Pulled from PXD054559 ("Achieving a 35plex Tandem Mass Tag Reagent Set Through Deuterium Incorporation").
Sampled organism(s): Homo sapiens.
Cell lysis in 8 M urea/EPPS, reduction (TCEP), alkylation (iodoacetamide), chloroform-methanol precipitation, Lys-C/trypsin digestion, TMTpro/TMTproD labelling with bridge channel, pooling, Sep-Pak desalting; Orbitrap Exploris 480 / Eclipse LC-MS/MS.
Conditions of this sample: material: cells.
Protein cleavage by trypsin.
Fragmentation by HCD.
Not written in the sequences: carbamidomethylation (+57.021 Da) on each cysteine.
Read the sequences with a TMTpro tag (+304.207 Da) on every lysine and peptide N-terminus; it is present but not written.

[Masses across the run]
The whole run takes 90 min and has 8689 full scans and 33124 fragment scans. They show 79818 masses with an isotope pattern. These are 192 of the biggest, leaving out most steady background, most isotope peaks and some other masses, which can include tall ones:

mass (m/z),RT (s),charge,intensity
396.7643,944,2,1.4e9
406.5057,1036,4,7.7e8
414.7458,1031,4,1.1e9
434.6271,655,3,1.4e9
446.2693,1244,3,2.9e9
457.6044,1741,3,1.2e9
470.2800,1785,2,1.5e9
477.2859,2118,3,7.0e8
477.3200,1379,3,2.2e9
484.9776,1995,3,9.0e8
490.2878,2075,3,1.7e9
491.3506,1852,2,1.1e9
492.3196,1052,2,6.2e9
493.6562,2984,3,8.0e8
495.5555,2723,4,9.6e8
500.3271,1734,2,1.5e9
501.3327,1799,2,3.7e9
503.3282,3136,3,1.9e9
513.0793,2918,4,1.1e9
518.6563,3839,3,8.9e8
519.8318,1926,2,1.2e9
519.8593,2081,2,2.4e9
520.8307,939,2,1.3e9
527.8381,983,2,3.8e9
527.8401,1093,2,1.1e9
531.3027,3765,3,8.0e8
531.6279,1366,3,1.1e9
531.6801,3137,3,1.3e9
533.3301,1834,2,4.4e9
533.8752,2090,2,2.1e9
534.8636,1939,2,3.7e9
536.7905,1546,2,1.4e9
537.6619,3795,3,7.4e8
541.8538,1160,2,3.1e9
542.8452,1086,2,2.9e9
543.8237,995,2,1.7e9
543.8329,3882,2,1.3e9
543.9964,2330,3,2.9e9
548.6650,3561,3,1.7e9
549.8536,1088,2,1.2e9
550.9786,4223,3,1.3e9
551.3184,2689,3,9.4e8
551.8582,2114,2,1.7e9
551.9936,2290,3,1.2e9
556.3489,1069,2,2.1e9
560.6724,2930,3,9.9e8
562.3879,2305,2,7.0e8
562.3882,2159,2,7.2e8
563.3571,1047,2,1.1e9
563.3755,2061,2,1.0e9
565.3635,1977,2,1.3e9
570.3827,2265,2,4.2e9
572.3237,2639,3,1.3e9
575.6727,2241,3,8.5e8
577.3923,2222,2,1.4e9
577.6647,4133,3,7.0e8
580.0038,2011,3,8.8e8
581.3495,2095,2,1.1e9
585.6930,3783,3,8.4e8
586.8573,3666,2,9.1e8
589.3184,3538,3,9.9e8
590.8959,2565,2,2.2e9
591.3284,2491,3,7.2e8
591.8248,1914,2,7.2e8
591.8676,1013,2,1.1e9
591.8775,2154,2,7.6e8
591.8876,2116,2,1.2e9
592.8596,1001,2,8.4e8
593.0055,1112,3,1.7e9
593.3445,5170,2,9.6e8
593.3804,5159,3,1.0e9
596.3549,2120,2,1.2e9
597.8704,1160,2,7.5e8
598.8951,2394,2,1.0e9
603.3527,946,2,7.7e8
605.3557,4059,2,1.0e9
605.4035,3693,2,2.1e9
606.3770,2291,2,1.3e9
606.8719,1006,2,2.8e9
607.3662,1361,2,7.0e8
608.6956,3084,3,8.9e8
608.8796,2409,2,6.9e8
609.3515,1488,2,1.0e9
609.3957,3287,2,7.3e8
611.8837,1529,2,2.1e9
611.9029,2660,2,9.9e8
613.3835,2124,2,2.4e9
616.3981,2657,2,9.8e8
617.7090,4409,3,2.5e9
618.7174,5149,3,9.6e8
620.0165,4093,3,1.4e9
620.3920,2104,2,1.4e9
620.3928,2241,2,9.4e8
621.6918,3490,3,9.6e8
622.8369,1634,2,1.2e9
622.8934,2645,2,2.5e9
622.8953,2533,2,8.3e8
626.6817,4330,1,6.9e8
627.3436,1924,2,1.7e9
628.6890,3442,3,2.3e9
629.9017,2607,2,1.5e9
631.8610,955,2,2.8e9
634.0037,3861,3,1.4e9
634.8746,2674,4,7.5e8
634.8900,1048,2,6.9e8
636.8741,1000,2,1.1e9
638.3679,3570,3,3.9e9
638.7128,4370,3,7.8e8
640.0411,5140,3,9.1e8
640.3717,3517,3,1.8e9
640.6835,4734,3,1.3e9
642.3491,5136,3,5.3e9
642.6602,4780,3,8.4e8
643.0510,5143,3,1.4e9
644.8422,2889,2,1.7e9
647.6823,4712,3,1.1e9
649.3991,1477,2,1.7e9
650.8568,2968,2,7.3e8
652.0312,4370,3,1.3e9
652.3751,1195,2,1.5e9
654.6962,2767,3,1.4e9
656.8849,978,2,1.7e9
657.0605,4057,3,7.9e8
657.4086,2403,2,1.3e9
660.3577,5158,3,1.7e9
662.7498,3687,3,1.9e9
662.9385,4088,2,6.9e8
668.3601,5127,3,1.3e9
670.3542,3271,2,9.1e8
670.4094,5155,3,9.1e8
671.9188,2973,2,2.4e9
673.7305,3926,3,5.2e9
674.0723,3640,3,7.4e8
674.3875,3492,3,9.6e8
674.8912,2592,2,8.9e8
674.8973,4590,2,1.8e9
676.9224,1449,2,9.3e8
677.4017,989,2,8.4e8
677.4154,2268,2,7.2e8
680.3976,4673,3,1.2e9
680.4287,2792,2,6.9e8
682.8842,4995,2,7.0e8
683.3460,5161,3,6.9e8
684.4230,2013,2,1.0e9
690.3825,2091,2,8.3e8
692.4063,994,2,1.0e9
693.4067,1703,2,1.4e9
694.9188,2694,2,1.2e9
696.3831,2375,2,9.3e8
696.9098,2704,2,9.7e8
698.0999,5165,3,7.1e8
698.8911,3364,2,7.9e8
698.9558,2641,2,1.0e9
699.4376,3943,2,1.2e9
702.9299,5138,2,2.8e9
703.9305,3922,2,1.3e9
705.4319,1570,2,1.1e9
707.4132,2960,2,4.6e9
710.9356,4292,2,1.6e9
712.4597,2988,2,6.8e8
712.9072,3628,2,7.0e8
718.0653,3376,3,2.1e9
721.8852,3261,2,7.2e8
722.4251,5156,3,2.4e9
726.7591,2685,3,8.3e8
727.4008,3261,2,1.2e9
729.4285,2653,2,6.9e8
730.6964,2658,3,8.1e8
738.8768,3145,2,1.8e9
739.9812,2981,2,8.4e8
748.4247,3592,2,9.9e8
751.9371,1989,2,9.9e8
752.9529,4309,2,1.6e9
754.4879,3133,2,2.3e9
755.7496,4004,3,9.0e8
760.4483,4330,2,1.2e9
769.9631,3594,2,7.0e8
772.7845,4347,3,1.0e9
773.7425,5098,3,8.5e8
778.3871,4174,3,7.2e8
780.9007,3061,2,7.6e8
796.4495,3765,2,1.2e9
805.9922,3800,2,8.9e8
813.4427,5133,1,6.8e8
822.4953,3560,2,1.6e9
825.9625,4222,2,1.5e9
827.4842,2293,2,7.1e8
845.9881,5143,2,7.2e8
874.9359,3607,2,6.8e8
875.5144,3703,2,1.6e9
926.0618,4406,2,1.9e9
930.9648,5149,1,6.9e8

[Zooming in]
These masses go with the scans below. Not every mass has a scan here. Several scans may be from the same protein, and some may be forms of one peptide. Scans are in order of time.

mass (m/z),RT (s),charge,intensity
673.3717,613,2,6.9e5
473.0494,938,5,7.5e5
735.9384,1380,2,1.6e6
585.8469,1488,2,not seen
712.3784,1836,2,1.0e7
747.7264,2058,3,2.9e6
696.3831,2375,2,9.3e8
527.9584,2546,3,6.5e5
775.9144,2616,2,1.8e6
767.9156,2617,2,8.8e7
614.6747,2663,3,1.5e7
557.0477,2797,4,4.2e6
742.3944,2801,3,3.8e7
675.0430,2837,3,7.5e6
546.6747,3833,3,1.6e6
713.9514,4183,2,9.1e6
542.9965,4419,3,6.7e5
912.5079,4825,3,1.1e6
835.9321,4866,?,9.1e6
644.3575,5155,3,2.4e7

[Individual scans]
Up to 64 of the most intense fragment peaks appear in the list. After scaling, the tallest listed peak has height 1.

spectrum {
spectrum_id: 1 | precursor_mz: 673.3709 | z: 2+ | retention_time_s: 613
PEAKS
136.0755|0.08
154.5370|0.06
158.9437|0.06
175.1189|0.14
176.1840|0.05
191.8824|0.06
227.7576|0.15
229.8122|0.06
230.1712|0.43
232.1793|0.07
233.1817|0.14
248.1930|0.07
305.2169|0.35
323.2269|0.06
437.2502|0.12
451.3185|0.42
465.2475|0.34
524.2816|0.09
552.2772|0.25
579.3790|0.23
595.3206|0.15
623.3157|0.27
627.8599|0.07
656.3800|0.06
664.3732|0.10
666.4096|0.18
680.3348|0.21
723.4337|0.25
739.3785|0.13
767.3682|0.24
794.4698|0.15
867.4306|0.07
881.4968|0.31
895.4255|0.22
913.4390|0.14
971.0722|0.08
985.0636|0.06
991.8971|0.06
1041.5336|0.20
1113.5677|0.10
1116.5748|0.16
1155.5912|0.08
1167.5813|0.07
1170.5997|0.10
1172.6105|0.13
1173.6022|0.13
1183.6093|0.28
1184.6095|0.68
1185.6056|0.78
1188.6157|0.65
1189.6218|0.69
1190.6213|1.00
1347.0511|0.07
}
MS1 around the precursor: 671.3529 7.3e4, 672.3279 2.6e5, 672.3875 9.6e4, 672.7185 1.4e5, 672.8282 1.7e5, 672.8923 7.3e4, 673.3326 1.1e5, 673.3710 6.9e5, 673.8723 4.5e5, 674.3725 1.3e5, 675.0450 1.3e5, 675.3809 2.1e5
Match: CSAGSQK
Assignment confidence: 99%
Protein: Immunity-related GTPase family Q protein (IRGQ, Q8WZA9)
Peak labels:
mz,ion
451.3185,y1
305.2169,tag ion
465.2475,b1
881.4968,y6
623.3157,b3
723.4337,y4
552.2772,b2
767.3682,b5
579.3790,y2
895.4255,b6
680.3348,b4
666.4096,y3
794.4698,y5
595.3206,a3
437.2502,a1
664.3732,precursor-H2O^2
524.2816,a2
867.4306,a6

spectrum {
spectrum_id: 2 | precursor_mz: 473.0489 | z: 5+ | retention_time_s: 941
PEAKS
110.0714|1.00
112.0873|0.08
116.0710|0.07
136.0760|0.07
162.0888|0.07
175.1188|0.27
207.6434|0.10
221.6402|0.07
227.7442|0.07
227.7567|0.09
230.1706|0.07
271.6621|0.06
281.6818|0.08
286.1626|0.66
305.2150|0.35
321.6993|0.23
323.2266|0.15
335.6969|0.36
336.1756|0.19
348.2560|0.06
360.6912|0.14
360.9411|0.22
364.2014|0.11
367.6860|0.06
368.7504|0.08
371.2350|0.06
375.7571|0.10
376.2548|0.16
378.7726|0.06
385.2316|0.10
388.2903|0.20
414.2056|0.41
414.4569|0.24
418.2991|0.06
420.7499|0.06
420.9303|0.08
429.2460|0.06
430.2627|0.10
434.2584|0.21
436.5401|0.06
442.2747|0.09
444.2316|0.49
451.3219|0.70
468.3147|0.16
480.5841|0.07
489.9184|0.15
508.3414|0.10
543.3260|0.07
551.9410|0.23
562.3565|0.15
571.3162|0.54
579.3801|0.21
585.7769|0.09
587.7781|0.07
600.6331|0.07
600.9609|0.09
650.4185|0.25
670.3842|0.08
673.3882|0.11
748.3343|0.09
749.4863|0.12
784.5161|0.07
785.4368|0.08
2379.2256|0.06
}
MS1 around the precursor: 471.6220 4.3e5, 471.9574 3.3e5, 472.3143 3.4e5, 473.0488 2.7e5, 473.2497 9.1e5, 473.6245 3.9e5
Match: no peptide assigned

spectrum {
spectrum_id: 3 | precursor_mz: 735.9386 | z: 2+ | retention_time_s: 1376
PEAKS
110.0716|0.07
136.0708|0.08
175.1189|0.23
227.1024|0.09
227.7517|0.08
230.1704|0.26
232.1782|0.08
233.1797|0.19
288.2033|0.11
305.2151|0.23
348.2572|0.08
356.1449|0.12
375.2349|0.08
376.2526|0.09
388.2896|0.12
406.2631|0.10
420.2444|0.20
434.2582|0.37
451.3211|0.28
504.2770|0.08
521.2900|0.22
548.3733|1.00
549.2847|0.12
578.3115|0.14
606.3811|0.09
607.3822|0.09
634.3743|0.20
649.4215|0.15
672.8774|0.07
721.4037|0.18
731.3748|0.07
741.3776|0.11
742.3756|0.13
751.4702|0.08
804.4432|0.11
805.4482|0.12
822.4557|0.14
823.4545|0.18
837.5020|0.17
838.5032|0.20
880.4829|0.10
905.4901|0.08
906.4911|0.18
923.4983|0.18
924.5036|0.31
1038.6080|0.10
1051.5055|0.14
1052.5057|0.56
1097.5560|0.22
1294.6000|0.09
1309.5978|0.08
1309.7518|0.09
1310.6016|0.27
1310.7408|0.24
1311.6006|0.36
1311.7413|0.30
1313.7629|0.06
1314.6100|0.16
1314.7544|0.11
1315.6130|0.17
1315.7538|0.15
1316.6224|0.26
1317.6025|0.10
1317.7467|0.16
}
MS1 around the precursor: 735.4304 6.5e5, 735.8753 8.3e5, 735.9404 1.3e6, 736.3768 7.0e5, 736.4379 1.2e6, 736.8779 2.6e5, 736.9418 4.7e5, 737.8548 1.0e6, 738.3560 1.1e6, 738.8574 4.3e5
Match: ESISTTPK
Assignment confidence: 99%
Protein: Probable ATP-dependent RNA helicase DDX52 (DDX52, Q9Y2R4)
Peak labels:
mz,ion
548.3733,y2
434.2582,b1
451.3211,y1
305.2151,tag ion
521.2900,b2
634.3743,b3
923.4983,b6
721.4037,b4
837.5020,y5
649.4215,y3
822.4557,b5
804.4432,b5-H2O
406.2631,a1
606.3811,a3
905.4901,b6-H2O

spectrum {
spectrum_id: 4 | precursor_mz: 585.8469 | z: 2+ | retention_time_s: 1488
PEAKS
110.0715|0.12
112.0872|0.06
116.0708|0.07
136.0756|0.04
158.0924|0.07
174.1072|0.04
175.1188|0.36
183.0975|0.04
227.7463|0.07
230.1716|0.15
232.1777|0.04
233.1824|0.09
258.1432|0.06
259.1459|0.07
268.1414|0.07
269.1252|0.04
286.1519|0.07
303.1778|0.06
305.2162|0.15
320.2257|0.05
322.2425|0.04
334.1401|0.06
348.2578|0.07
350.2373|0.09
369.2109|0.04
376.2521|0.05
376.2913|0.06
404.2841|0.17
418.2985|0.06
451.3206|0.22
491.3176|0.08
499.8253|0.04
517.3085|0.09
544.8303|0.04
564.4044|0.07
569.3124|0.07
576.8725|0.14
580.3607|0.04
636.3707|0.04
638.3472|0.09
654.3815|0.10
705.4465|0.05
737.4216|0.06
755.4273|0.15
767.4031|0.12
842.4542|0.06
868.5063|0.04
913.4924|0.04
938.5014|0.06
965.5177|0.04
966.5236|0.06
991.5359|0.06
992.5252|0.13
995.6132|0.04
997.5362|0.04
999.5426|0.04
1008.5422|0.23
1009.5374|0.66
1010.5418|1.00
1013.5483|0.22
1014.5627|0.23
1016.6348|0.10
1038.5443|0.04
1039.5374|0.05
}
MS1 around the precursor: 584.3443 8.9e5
Match: VSYTLQR
Assignment confidence: 90%
Protein: SERTA domain-containing protein 2 (SERTAD2, Q14140)
Peak labels:
mz,ion
175.1188,y1
404.2841,b1
755.4273,b4
305.2162,tag ion
767.4031,y6
654.3815,b3
517.3085,y4
491.3176,b2
286.1519,y2-NH3
158.0924,y1-NH3
376.2913,a1
737.4216,b4-H2O
303.1778,y2
112.0872,imm. R-NH3
868.5063,b5
636.3707,b3-H2O
136.0756,imm. Y

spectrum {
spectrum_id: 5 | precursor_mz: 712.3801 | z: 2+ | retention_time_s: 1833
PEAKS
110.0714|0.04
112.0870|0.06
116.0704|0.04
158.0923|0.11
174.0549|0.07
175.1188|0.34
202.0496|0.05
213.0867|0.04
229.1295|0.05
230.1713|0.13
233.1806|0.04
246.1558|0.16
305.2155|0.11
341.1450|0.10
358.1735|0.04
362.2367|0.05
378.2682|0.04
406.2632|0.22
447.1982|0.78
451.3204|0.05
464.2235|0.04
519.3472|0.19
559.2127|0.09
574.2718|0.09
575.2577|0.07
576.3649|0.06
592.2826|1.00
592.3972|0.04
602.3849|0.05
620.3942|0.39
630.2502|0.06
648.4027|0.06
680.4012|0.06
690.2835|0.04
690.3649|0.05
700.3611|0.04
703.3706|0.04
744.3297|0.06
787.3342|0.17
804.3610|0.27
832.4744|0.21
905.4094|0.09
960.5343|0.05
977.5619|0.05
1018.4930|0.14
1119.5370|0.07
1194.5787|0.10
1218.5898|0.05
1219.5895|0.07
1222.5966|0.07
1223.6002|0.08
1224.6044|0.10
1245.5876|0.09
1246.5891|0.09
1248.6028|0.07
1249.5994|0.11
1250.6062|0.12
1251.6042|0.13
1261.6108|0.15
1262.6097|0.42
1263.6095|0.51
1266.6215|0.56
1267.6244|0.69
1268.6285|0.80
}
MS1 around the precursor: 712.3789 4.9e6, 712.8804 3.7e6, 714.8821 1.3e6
Match: TLTPDQW(diox)AR
Assignment confidence: 90%
Protein: BolA-like protein 2 (BOLA2, Q9H3K6)
Peak labels:
mz,ion
592.2826,y4
447.1982,y3-NH3
620.3942,b3
175.1188,y1
804.3610,y6
406.2632,b1
832.4744,b5
519.3472,b2
787.3342,y6-NH3
246.1558,y2
1018.4930,y8
305.2155,tag ion
158.0923,y1-NH3
341.1450,internal PDQ
905.4094,y7
574.2718,y4-H2O
559.2127,internal PDQW(diox)
575.2577,y4-NH3
630.2502,internal PDQW(diox)A
112.0870,imm. R-NH3
229.1295,y2-NH3
602.3849,b3-H2O
960.5343,b6
690.2835,y5-NH3
378.2682,a1
592.3972,a3
213.0867,internal PD
703.3706,precursor-H2O^2
464.2235,y3

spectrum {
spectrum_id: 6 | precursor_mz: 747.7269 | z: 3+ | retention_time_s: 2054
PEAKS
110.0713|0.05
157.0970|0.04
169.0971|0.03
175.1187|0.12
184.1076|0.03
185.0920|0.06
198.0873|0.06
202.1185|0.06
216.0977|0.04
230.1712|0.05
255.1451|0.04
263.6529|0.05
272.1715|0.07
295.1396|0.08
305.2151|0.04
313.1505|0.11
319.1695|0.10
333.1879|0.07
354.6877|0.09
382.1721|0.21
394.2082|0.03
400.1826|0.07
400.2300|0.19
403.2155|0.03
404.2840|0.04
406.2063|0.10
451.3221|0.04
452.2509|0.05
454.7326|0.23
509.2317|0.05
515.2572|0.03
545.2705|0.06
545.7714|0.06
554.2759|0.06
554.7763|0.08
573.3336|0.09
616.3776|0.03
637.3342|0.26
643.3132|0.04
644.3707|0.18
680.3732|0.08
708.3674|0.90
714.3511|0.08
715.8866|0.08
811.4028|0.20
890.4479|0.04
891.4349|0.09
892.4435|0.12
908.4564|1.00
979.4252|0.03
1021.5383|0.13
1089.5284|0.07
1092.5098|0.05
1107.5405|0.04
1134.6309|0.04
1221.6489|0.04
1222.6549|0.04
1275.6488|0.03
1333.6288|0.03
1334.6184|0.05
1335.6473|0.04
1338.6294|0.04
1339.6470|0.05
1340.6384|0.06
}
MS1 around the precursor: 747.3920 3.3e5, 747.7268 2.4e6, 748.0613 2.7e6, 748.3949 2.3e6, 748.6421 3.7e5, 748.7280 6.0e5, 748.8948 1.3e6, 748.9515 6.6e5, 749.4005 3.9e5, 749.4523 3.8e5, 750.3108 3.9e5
Match: M(ox)GQAPSQSLLPPAQDQPR
Assignment confidence: 99%
Protein: Serine/arginine repetitive matrix protein 2 (SRRM2, Q9UQ35)
Peak labels:
mz,ion
908.4564,y8
708.3674,b4
637.3342,b3
454.7326,y8^2
811.4028,y7
400.2300,y3
644.3707,b4-CH4SO
1021.5383,y9
892.4435,b6
175.1187,y1
313.1505,internal PSQ
406.2063,y7^2
891.4349,y8-NH3
573.3336,b3-CH4SO
295.1396,internal PSQ-H2O
680.3732,a4
714.3511,y6
1089.5284,b8-H2O
400.1826,internal PSQS
272.1715,y2
185.0920,internal PS
198.0873,internal SQ-H2O
452.2509,b1
509.2317,internal PPAQD
643.3132,y5
1222.6549,y11 iso1
216.0977,internal SQ
1221.6489,y11
305.2151,tag ion
1107.5405,b8
255.1451,y2-NH3
1134.6309,y10
157.0970,internal PS-CO
890.4479,y8-H2O
515.2572,y4
169.0971,internal AP
394.2082,internal PPAQ

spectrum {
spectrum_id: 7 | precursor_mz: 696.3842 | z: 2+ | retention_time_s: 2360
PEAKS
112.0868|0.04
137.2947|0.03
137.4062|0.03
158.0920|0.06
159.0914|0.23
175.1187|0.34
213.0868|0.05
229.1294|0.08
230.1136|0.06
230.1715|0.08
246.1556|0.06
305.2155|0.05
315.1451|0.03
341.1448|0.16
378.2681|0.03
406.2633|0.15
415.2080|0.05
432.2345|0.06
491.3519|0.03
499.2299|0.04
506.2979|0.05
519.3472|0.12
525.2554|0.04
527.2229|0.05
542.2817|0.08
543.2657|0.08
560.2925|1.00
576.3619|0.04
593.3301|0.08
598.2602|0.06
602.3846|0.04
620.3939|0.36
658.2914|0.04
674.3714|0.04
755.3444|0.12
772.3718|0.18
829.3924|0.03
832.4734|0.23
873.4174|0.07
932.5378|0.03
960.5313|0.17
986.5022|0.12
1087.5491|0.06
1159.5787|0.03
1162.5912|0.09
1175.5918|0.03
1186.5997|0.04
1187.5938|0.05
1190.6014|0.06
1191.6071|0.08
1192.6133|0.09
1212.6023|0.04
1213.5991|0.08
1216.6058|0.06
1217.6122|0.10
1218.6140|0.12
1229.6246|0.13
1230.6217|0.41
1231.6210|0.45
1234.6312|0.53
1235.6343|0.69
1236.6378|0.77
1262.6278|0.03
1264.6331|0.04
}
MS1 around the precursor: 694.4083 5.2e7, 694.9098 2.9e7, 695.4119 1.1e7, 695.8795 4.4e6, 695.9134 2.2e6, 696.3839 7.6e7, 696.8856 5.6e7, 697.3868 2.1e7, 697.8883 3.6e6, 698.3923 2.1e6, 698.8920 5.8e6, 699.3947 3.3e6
Compared with scan 5, this peptide measures about 31.99 Da lighter. The peaks in common include scan 5's b1, b2, b3, b5, b6, y1 and y2. Moved by the same mass: that scan's y3 to 432.2345, y4 to 560.2925, y6 to 772.3718, y7 to 873.4174, y8 to 986.5022.
Match: TLTPDQWAR
Assignment confidence: 99%
Protein: BolA-like protein 2 (BOLA2, Q9H3K6)
Peak labels:
mz,ion
560.2925,y4
620.3939,b3
175.1187,y1
159.0914,imm. W
832.4734,b5
772.3718,y6
960.5313,b6
341.1448,internal PDQ
406.2633,b1
986.5022,y8
755.3444,y6-NH3
519.3472,b2
542.2817,y4-H2O
229.1294,y2-NH3
543.2657,y4-NH3
873.4174,y7
432.2345,y3
598.2602,internal PDQWA
246.1556,y2
158.0920,y1-NH3
213.0868,internal PD
415.2080,y3-NH3
305.2155,tag ion
527.2229,internal PDQW
658.2914,y5-NH3
112.0868,imm. R-NH3
602.3846,b3-H2O
932.5378,a6
491.3519,a2
378.2681,a1
315.1451,internal QW

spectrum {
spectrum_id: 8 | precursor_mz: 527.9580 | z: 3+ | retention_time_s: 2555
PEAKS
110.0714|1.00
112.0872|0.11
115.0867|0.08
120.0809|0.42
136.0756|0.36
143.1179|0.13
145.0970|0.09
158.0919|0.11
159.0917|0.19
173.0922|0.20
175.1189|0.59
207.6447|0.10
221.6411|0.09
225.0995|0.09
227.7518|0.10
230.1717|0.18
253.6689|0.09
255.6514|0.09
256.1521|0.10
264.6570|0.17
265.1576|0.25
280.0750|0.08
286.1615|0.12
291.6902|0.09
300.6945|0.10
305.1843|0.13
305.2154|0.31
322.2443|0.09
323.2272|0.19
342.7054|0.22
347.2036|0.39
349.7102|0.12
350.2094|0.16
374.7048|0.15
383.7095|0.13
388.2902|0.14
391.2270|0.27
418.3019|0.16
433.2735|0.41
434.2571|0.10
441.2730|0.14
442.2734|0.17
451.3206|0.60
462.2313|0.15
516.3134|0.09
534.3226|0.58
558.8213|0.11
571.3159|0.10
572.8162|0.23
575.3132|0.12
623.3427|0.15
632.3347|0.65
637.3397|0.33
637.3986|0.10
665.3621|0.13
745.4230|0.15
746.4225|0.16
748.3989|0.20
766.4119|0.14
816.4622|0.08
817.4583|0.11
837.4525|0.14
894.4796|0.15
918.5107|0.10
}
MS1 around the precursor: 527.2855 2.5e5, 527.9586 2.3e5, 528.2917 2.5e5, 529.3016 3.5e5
Match: QTMTALGIDTAR
Assignment confidence: 99%
Protein: Integrin alpha-1 (ITGA1, P56199)
Peak labels:
mz,ion
632.3347,y6
175.1189,y1
534.3226,b2
433.2735,b1
347.2036,y3
305.2154,tag ion
748.3989,b4-H2O
462.2313,y4
745.4230,y7
837.4525,b5
766.4119,b4
665.3621,b3
575.3132,y5
158.0919,y1-NH3
112.0872,imm. R-NH3
516.3134,b2-H2O
816.4622,y8

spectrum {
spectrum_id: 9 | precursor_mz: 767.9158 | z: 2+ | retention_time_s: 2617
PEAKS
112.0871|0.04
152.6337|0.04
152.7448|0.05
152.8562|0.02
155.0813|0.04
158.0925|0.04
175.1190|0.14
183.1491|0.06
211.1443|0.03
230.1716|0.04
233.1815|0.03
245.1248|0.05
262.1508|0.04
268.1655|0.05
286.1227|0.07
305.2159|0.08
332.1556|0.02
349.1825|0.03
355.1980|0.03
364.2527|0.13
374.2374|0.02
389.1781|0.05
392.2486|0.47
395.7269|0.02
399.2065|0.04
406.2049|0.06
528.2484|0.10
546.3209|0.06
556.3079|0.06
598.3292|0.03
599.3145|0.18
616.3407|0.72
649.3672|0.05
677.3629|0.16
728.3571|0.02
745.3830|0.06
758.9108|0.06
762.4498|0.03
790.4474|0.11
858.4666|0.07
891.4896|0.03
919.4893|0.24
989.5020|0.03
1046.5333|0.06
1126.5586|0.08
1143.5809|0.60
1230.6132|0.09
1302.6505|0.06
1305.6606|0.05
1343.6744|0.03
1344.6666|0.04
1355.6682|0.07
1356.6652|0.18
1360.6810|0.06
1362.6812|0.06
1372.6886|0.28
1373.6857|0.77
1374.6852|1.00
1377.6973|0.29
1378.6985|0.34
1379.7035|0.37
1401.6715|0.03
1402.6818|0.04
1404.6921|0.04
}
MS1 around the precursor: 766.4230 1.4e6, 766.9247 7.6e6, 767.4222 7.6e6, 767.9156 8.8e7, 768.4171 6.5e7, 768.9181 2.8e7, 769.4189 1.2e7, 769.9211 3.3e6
Match: SPGMLEPLGSSR
Assignment confidence: 99%
Protein: Serine/arginine repetitive matrix protein 2 (SRRM2, Q9UQ35)
Peak labels:
mz,ion
616.3407,y6
1143.5809,y11
392.2486,b1
919.4893,b6
599.3145,y6-NH3
677.3629,b4
175.1190,y1
364.2527,a1
790.4474,b5
528.2484,internal PGMLE
305.2159,tag ion
1126.5586,y11-NH3
286.1227,internal PGM
858.4666,y8
406.2049,y4
745.3830,y7
1046.5333,y10
758.9108,precursor-H2O^2
546.3209,b3
183.1491,internal PL-CO
268.1655,internal PLG
389.1781,y4-NH3
649.3672,a4
245.1248,y2-NH3
158.0925,y1-NH3
112.0871,imm. R-NH3
399.2065,internal PGML
262.1508,y2
155.0813,internal PG
598.3292,y6-H2O
989.5020,y9
891.4896,a6
211.1443,internal PL
762.4498,a5
355.1980,internal PLGS
349.1825,y3
728.3571,y7-NH3
332.1556,y3-NH3

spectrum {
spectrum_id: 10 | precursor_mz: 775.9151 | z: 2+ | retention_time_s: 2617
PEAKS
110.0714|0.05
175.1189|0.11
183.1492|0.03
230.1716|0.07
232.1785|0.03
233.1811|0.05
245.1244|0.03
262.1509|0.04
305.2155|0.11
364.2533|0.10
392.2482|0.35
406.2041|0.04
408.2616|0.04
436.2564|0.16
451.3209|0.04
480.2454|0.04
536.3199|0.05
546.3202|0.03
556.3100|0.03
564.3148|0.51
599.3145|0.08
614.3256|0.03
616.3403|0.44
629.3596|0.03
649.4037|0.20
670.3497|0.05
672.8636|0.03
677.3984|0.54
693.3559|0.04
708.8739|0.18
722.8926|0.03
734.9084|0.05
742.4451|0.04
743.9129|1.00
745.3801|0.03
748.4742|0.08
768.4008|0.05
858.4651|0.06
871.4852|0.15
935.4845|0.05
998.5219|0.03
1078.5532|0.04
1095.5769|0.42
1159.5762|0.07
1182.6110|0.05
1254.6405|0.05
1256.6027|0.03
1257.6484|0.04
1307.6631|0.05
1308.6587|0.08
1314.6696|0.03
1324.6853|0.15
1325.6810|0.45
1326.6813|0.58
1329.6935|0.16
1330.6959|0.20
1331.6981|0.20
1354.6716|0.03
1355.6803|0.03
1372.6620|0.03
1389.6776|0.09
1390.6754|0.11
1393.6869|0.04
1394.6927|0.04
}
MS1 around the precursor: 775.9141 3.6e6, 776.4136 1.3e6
Relative to scan 9, the neutral mass is about 16.00 Da heavier. The peaks in common include that scan's b1, b3, y1, y2, y4, y6, y7 and y8. Moved by the same mass: scan 9's b4 to 693.3559, b6 to 935.4845, y11 to 1159.5762.
Match: SPGM(ox)LEPLGSSR
Assignment confidence: 99%
Protein: Serine/arginine repetitive matrix protein 2 (SRRM2, Q9UQ35)
Peak labels:
mz,ion
743.9129,precursor-CH4SO^2
616.3403,y6
1095.5769,y11-CH4SO
392.2482,b1
871.4852,b6-CH4SO
305.2155,tag ion
175.1189,y1
364.2533,a1
599.3145,y6-NH3
1159.5762,y11
858.4651,y8
935.4845,b6
693.3559,b4
406.2041,y4
742.4451,b5-CH4SO
262.1509,y2
546.3202,b3
245.1244,y2-NH3
998.5219,y10-CH4SO
745.3801,y7
629.3596,b4-CH4SO

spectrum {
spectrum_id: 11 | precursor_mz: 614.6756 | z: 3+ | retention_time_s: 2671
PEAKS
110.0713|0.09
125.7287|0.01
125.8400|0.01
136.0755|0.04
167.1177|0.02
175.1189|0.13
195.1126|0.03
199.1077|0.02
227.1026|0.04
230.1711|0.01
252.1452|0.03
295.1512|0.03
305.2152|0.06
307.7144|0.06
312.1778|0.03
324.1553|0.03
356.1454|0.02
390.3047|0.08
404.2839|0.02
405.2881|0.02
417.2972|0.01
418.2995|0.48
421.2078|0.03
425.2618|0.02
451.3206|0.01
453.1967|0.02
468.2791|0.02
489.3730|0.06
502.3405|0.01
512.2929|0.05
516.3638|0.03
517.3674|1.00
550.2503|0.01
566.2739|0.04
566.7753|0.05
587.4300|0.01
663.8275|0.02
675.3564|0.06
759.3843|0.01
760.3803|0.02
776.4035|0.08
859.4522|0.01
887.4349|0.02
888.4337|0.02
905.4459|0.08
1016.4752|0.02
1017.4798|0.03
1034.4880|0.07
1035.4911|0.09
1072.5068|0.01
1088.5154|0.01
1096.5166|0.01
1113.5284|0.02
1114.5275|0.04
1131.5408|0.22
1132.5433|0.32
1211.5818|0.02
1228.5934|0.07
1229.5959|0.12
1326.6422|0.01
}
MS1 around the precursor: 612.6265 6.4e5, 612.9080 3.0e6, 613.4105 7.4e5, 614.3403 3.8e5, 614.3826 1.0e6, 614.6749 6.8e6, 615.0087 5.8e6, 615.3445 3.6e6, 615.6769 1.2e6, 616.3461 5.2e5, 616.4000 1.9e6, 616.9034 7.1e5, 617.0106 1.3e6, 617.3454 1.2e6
Match: LVPPPEETYSLHR
Assignment confidence: 99%
Protein: Atypical kinase COQ8A, mitochondrial (COQ8A, Q8NI60)
Peak labels:
mz,ion
517.3674,b2
418.2995,b1
1131.5408,y9
175.1189,y1
110.0713,imm. H
1035.4911,y8 iso1
390.3047,a1
905.4459,y7
776.4035,y6
1228.5934,y10
1034.4880,y8
489.3730,a2
675.3564,y5
305.2152,tag ion
512.2929,y4
566.7753,y9^2 iso1
566.2739,y9^2
227.1026,internal PE
136.0755,imm. Y
195.1126,internal PP
295.1512,y2-NH3
421.2078,internal PPPE
324.1553,internal PPE
312.1778,y2
356.1454,internal PEE
199.1077,internal PE-CO
425.2618,y3
1016.4752,y8-H2O
453.1967,internal PPEE
888.4337,y7-H2O iso1
167.1177,internal PP-CO
887.4349,y7-H2O
1113.5284,y9-H2O
550.2503,internal PPPEE
759.3843,y6-NH3

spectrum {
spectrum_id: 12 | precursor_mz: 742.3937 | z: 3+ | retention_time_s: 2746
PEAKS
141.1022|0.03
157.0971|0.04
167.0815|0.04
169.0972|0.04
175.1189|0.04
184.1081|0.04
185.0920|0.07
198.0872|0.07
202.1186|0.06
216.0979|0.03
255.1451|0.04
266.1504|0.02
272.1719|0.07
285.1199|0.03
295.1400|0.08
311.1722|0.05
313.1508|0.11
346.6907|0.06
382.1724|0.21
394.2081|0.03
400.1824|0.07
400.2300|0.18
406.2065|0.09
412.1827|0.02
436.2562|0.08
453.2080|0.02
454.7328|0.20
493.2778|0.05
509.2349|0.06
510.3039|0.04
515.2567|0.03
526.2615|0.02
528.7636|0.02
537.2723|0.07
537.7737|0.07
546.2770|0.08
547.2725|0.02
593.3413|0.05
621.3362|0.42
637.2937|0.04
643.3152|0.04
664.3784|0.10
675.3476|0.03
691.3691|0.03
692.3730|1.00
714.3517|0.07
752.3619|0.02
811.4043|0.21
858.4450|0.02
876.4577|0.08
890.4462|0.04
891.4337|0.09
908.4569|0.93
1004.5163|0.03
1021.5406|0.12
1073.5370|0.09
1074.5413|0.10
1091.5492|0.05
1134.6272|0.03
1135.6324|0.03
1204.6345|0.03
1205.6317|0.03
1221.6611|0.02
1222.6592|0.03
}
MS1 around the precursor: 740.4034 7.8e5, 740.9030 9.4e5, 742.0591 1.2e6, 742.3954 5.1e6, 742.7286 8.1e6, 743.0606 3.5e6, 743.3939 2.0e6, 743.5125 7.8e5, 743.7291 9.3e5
Against scan 6, the neutral mass is about 16.00 Da lighter. Recurring here: scan 6's y6, y7, y7^2, y8, y8^2, y9, y10 and y11. Moved by the same mass: scan 6's b1 to 436.2562, b3 to 621.3362, b4 to 692.3730, b6 to 876.4577, b8 to 1091.5492.
Match: MGQAPSQSLLPPAQDQPR
Assignment confidence: 99%
Protein: Serine/arginine repetitive matrix protein 2 (SRRM2, Q9UQ35)
Peak labels:
mz,ion
692.3730,b4
908.4569,y8
621.3362,b3
811.4043,y7
454.7328,y8^2
400.2300,y3
1021.5406,y9
313.1508,internal PSQ
664.3784,a4
1074.5413,b8-H2O iso1
1073.5370,b8-H2O
891.4337,y8-NH3
406.2065,y7^2
295.1400,internal PSQ-H2O
436.2562,b1
876.4577,b6
714.3517,y6
185.0920,internal PS
400.1824,internal PSQS
198.0872,internal SQ-H2O
272.1719,y2
509.2349,internal PPAQD
1091.5492,b8
493.2778,b2
593.3413,a3
255.1451,y2-NH3
175.1189,y1
169.0972,internal AP
890.4462,y8-H2O
643.3152,y5
167.0815,internal PS-H2O
157.0971,internal PS-CO
637.2937,internal PPAQDQ
141.1022,internal AP-CO
1004.5163,b7
515.2567,y4
1222.6592,y11 iso1
675.3476,b4-NH3
216.0979,internal SQ
1135.6324,y10 iso1
1205.6317,b9 iso1
394.2081,internal PPAQ
1134.6272,y10
1204.6345,b9
412.1827,internal PAQD
858.4450,b6-H2O
1221.6611,y11
266.1504,internal PPA

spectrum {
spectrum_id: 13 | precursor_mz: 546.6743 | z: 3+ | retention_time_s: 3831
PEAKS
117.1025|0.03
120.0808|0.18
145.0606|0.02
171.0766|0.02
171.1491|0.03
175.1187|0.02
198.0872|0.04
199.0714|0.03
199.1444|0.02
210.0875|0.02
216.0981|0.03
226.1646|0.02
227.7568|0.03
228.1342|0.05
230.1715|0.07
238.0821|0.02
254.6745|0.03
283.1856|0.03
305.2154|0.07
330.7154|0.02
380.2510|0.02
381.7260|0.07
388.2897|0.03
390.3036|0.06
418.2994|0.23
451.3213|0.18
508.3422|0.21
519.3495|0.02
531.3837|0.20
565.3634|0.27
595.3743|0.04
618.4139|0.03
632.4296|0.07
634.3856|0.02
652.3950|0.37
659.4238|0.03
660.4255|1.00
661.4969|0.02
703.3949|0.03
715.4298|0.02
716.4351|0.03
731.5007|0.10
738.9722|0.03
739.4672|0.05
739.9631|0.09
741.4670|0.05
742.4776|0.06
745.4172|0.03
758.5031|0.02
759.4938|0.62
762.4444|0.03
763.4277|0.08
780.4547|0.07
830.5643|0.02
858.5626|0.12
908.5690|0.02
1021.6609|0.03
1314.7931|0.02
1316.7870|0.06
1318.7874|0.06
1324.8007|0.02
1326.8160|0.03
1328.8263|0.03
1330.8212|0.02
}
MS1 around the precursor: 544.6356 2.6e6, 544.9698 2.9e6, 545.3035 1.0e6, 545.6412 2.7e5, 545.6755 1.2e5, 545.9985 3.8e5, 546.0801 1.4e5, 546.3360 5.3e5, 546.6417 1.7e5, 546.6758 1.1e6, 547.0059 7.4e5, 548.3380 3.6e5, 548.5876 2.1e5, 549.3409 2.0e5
Match: LLEVVQSGGK
Assignment confidence: 99%
Protein: Proteasome subunit alpha type-7 (PSMA7, O14818) (or a close relative)
Peak labels:
mz,ion
660.4255,b3
759.4938,b4
652.3950,y4
565.3634,y3
418.2994,b1
508.3422,y2
531.3837,b2
451.3213,y1
858.5626,b5
731.5007,a4
763.4277,y5-NH3
305.2154,tag ion
632.4296,a3
381.7260,y5-H2O^2
780.4547,y5
390.3036,a1
228.1342,internal VQ
198.0872,internal QS-H2O
283.1856,y3^2
254.6745,y2^2
171.1491,internal VV-CO
762.4444,y5-H2O
216.0981,internal QS
145.0606,internal SG
199.1444,internal VV
226.1646,y1^2
634.3856,y4-H2O
830.5643,a5

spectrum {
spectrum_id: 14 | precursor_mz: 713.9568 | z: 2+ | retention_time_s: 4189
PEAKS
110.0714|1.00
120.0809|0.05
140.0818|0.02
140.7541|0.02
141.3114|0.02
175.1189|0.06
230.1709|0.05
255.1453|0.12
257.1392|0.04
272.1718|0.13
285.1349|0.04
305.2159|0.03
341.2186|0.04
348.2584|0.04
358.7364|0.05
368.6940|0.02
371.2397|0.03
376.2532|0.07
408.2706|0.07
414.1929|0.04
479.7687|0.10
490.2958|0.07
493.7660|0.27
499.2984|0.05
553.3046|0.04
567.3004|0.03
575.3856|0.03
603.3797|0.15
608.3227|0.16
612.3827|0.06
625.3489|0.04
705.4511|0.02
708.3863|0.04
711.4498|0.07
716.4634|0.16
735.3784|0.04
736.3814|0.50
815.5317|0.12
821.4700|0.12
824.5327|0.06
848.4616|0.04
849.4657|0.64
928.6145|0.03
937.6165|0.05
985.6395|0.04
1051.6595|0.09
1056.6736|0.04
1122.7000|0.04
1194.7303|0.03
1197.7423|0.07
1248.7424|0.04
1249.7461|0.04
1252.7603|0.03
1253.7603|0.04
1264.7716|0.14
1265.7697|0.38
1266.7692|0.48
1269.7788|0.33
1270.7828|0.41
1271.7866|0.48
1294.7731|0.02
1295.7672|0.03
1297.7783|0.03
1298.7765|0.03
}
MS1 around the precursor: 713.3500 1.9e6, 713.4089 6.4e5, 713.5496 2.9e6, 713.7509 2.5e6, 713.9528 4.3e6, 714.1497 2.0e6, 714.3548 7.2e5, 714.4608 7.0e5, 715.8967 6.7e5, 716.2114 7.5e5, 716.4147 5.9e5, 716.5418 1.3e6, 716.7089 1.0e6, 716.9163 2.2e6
Match: ANLIVLGAVPR
Assignment confidence: 99%
Protein: Armadillo repeat-containing protein 8 (ARMC8, Q8IUR7)
Peak labels:
mz,ion
716.4634,b4
603.3797,b3
272.1718,y2
815.5317,b5
255.1453,y2-NH3
1051.6595,y10
376.2532,b1
490.2958,b2
711.4498,y7
824.5327,y8
612.3827,y6
175.1189,y1
499.2984,y5
937.6165,y9
1056.6736,b8
985.6395,b7
348.2584,a1
305.2159,tag ion
575.3856,a3
928.6145,b6
371.2397,y3

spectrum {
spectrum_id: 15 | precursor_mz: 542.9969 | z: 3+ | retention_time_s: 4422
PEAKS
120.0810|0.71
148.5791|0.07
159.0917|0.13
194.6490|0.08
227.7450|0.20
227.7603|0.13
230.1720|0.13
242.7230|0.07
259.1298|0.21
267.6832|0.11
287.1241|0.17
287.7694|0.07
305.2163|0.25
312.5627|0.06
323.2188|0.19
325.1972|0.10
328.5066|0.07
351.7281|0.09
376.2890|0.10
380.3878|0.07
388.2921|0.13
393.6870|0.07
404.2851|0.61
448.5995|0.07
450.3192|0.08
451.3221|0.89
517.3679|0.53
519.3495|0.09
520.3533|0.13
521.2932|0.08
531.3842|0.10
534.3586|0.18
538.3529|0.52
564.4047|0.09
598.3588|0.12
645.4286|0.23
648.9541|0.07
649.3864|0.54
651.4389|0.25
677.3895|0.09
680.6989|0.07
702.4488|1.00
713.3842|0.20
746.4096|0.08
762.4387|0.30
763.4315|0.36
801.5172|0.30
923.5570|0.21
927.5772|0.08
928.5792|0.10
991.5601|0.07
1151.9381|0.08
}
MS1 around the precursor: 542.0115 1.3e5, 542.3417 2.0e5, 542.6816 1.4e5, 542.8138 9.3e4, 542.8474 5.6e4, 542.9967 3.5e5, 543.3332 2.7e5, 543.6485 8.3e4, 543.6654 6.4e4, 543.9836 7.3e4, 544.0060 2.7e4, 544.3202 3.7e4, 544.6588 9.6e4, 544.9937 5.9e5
Match: VLQGVIDM(ox)K
Assignment confidence: 99%
Protein: Armadillo repeat-containing protein 8 (ARMC8, Q8IUR7)
Peak labels:
mz,ion
702.4488,b4
451.3221,y1
404.2851,b1
649.3864,y3-CH4SO
517.3679,b2
801.5172,b5
305.2163,tag ion
645.4286,b3
713.3842,y3
534.3586,y2-CH4SO
598.3588,y2
376.2890,a1

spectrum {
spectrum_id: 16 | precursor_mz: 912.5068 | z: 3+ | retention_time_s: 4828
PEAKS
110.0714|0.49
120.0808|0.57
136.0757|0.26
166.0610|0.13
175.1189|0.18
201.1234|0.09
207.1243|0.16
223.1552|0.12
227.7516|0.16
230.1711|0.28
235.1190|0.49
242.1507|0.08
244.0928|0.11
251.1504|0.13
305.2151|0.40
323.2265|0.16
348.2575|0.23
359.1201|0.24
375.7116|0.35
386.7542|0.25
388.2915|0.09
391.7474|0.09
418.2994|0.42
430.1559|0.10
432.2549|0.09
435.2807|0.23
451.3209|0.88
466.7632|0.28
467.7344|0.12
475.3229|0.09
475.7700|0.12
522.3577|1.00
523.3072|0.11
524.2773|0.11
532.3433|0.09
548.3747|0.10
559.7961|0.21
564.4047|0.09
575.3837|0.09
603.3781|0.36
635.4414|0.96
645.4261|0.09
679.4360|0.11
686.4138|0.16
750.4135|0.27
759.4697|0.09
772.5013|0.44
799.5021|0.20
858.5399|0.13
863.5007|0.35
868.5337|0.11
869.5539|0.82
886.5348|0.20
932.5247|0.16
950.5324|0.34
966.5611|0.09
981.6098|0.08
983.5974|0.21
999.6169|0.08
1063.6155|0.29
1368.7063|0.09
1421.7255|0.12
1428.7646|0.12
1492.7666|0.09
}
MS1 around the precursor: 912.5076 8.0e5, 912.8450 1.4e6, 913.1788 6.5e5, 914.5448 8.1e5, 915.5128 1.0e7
Match: LGQM(ox)LSIQDDAFINPHLAK
Assignment confidence: 99%
Protein: Atypical kinase COQ8A, mitochondrial (COQ8A, Q8NI60)
Peak labels:
mz,ion
522.3577,y2
635.4414,y3
451.3209,y1
869.5539,y5
120.0808,imm. F
235.1190,internal PH
110.0714,imm. H
772.5013,y4
418.2994,b1
305.2151,tag ion
603.3781,b3
863.5007,b5
950.5324,b6
1063.6155,b7
750.4135,b4
386.7542,y4^2
359.1201,internal QDD
435.2807,y5^2
983.5974,y6
799.5021,b5-CH4SO
886.5348,b6-CH4SO
207.1243,internal PH-CO
932.5247,b6-H2O
686.4138,b4-CH4SO
251.1504,internal HL
223.1552,internal HL-CO
1428.7646,b11-CH4SO
1421.7255,b10
244.0928,internal QD
430.1559,internal QDDA
201.1234,internal LS
575.3837,a3
1492.7666,b11
475.3229,b2
999.6169,b7-CH4SO
242.1507,internal IQ

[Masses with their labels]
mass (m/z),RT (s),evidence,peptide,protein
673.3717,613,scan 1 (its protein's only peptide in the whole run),CSAGSQK,IRGQ (rests on one peptide)
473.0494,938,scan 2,unknown,-
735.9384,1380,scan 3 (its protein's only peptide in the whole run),ESISTTPK,DDX52 (rests on one peptide)
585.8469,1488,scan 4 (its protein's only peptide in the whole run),VSYTLQR,SERTAD2 (rests on one peptide)
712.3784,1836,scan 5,TLTPDQW(diox)AR,BOLA2
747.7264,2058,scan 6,M(ox)GQAPSQSLLPPAQDQPR,SRRM2
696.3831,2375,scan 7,TLTPDQWAR,BOLA2
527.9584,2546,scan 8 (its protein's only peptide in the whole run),QTMTALGIDTAR,ITGA1 (rests on one peptide)
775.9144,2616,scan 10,SPGM(ox)LEPLGSSR,SRRM2
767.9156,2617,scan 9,SPGMLEPLGSSR,SRRM2
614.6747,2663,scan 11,LVPPPEETYSLHR,COQ8A
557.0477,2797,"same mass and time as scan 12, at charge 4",MGQAPSQSLLPPAQDQPR,SRRM2
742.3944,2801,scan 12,MGQAPSQSLLPPAQDQPR,SRRM2
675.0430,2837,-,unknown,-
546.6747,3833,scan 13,LLEVVQSGGK,PSMA7 (or a close relative)
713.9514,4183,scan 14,ANLIVLGAVPR,ARMC8
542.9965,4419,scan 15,VLQGVIDM(ox)K,ARMC8
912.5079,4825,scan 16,LGQM(ox)LSIQDDAFINPHLAK,COQ8A
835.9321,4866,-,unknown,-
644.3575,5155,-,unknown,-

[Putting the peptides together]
- Scans 6, 9, 10 and 12: 2 peptides of Serine/arginine repetitive matrix protein 2 (SRRM2, Q9UQ35). These scans cover residues 2132-2143 and 2431-2448 of its 2752 residues.
- Scans 11 and 16: 2 peptides of Atypical kinase COQ8A, mitochondrial (COQ8A, Q8NI60). These scans cover residues 277-295 and 599-611 of its 647 residues.
- Scans 14 and 15: 2 peptides of Armadillo repeat-containing protein 8 (ARMC8, Q8IUR7). These scans cover residues 36-44 and 55-65 of its 673 residues.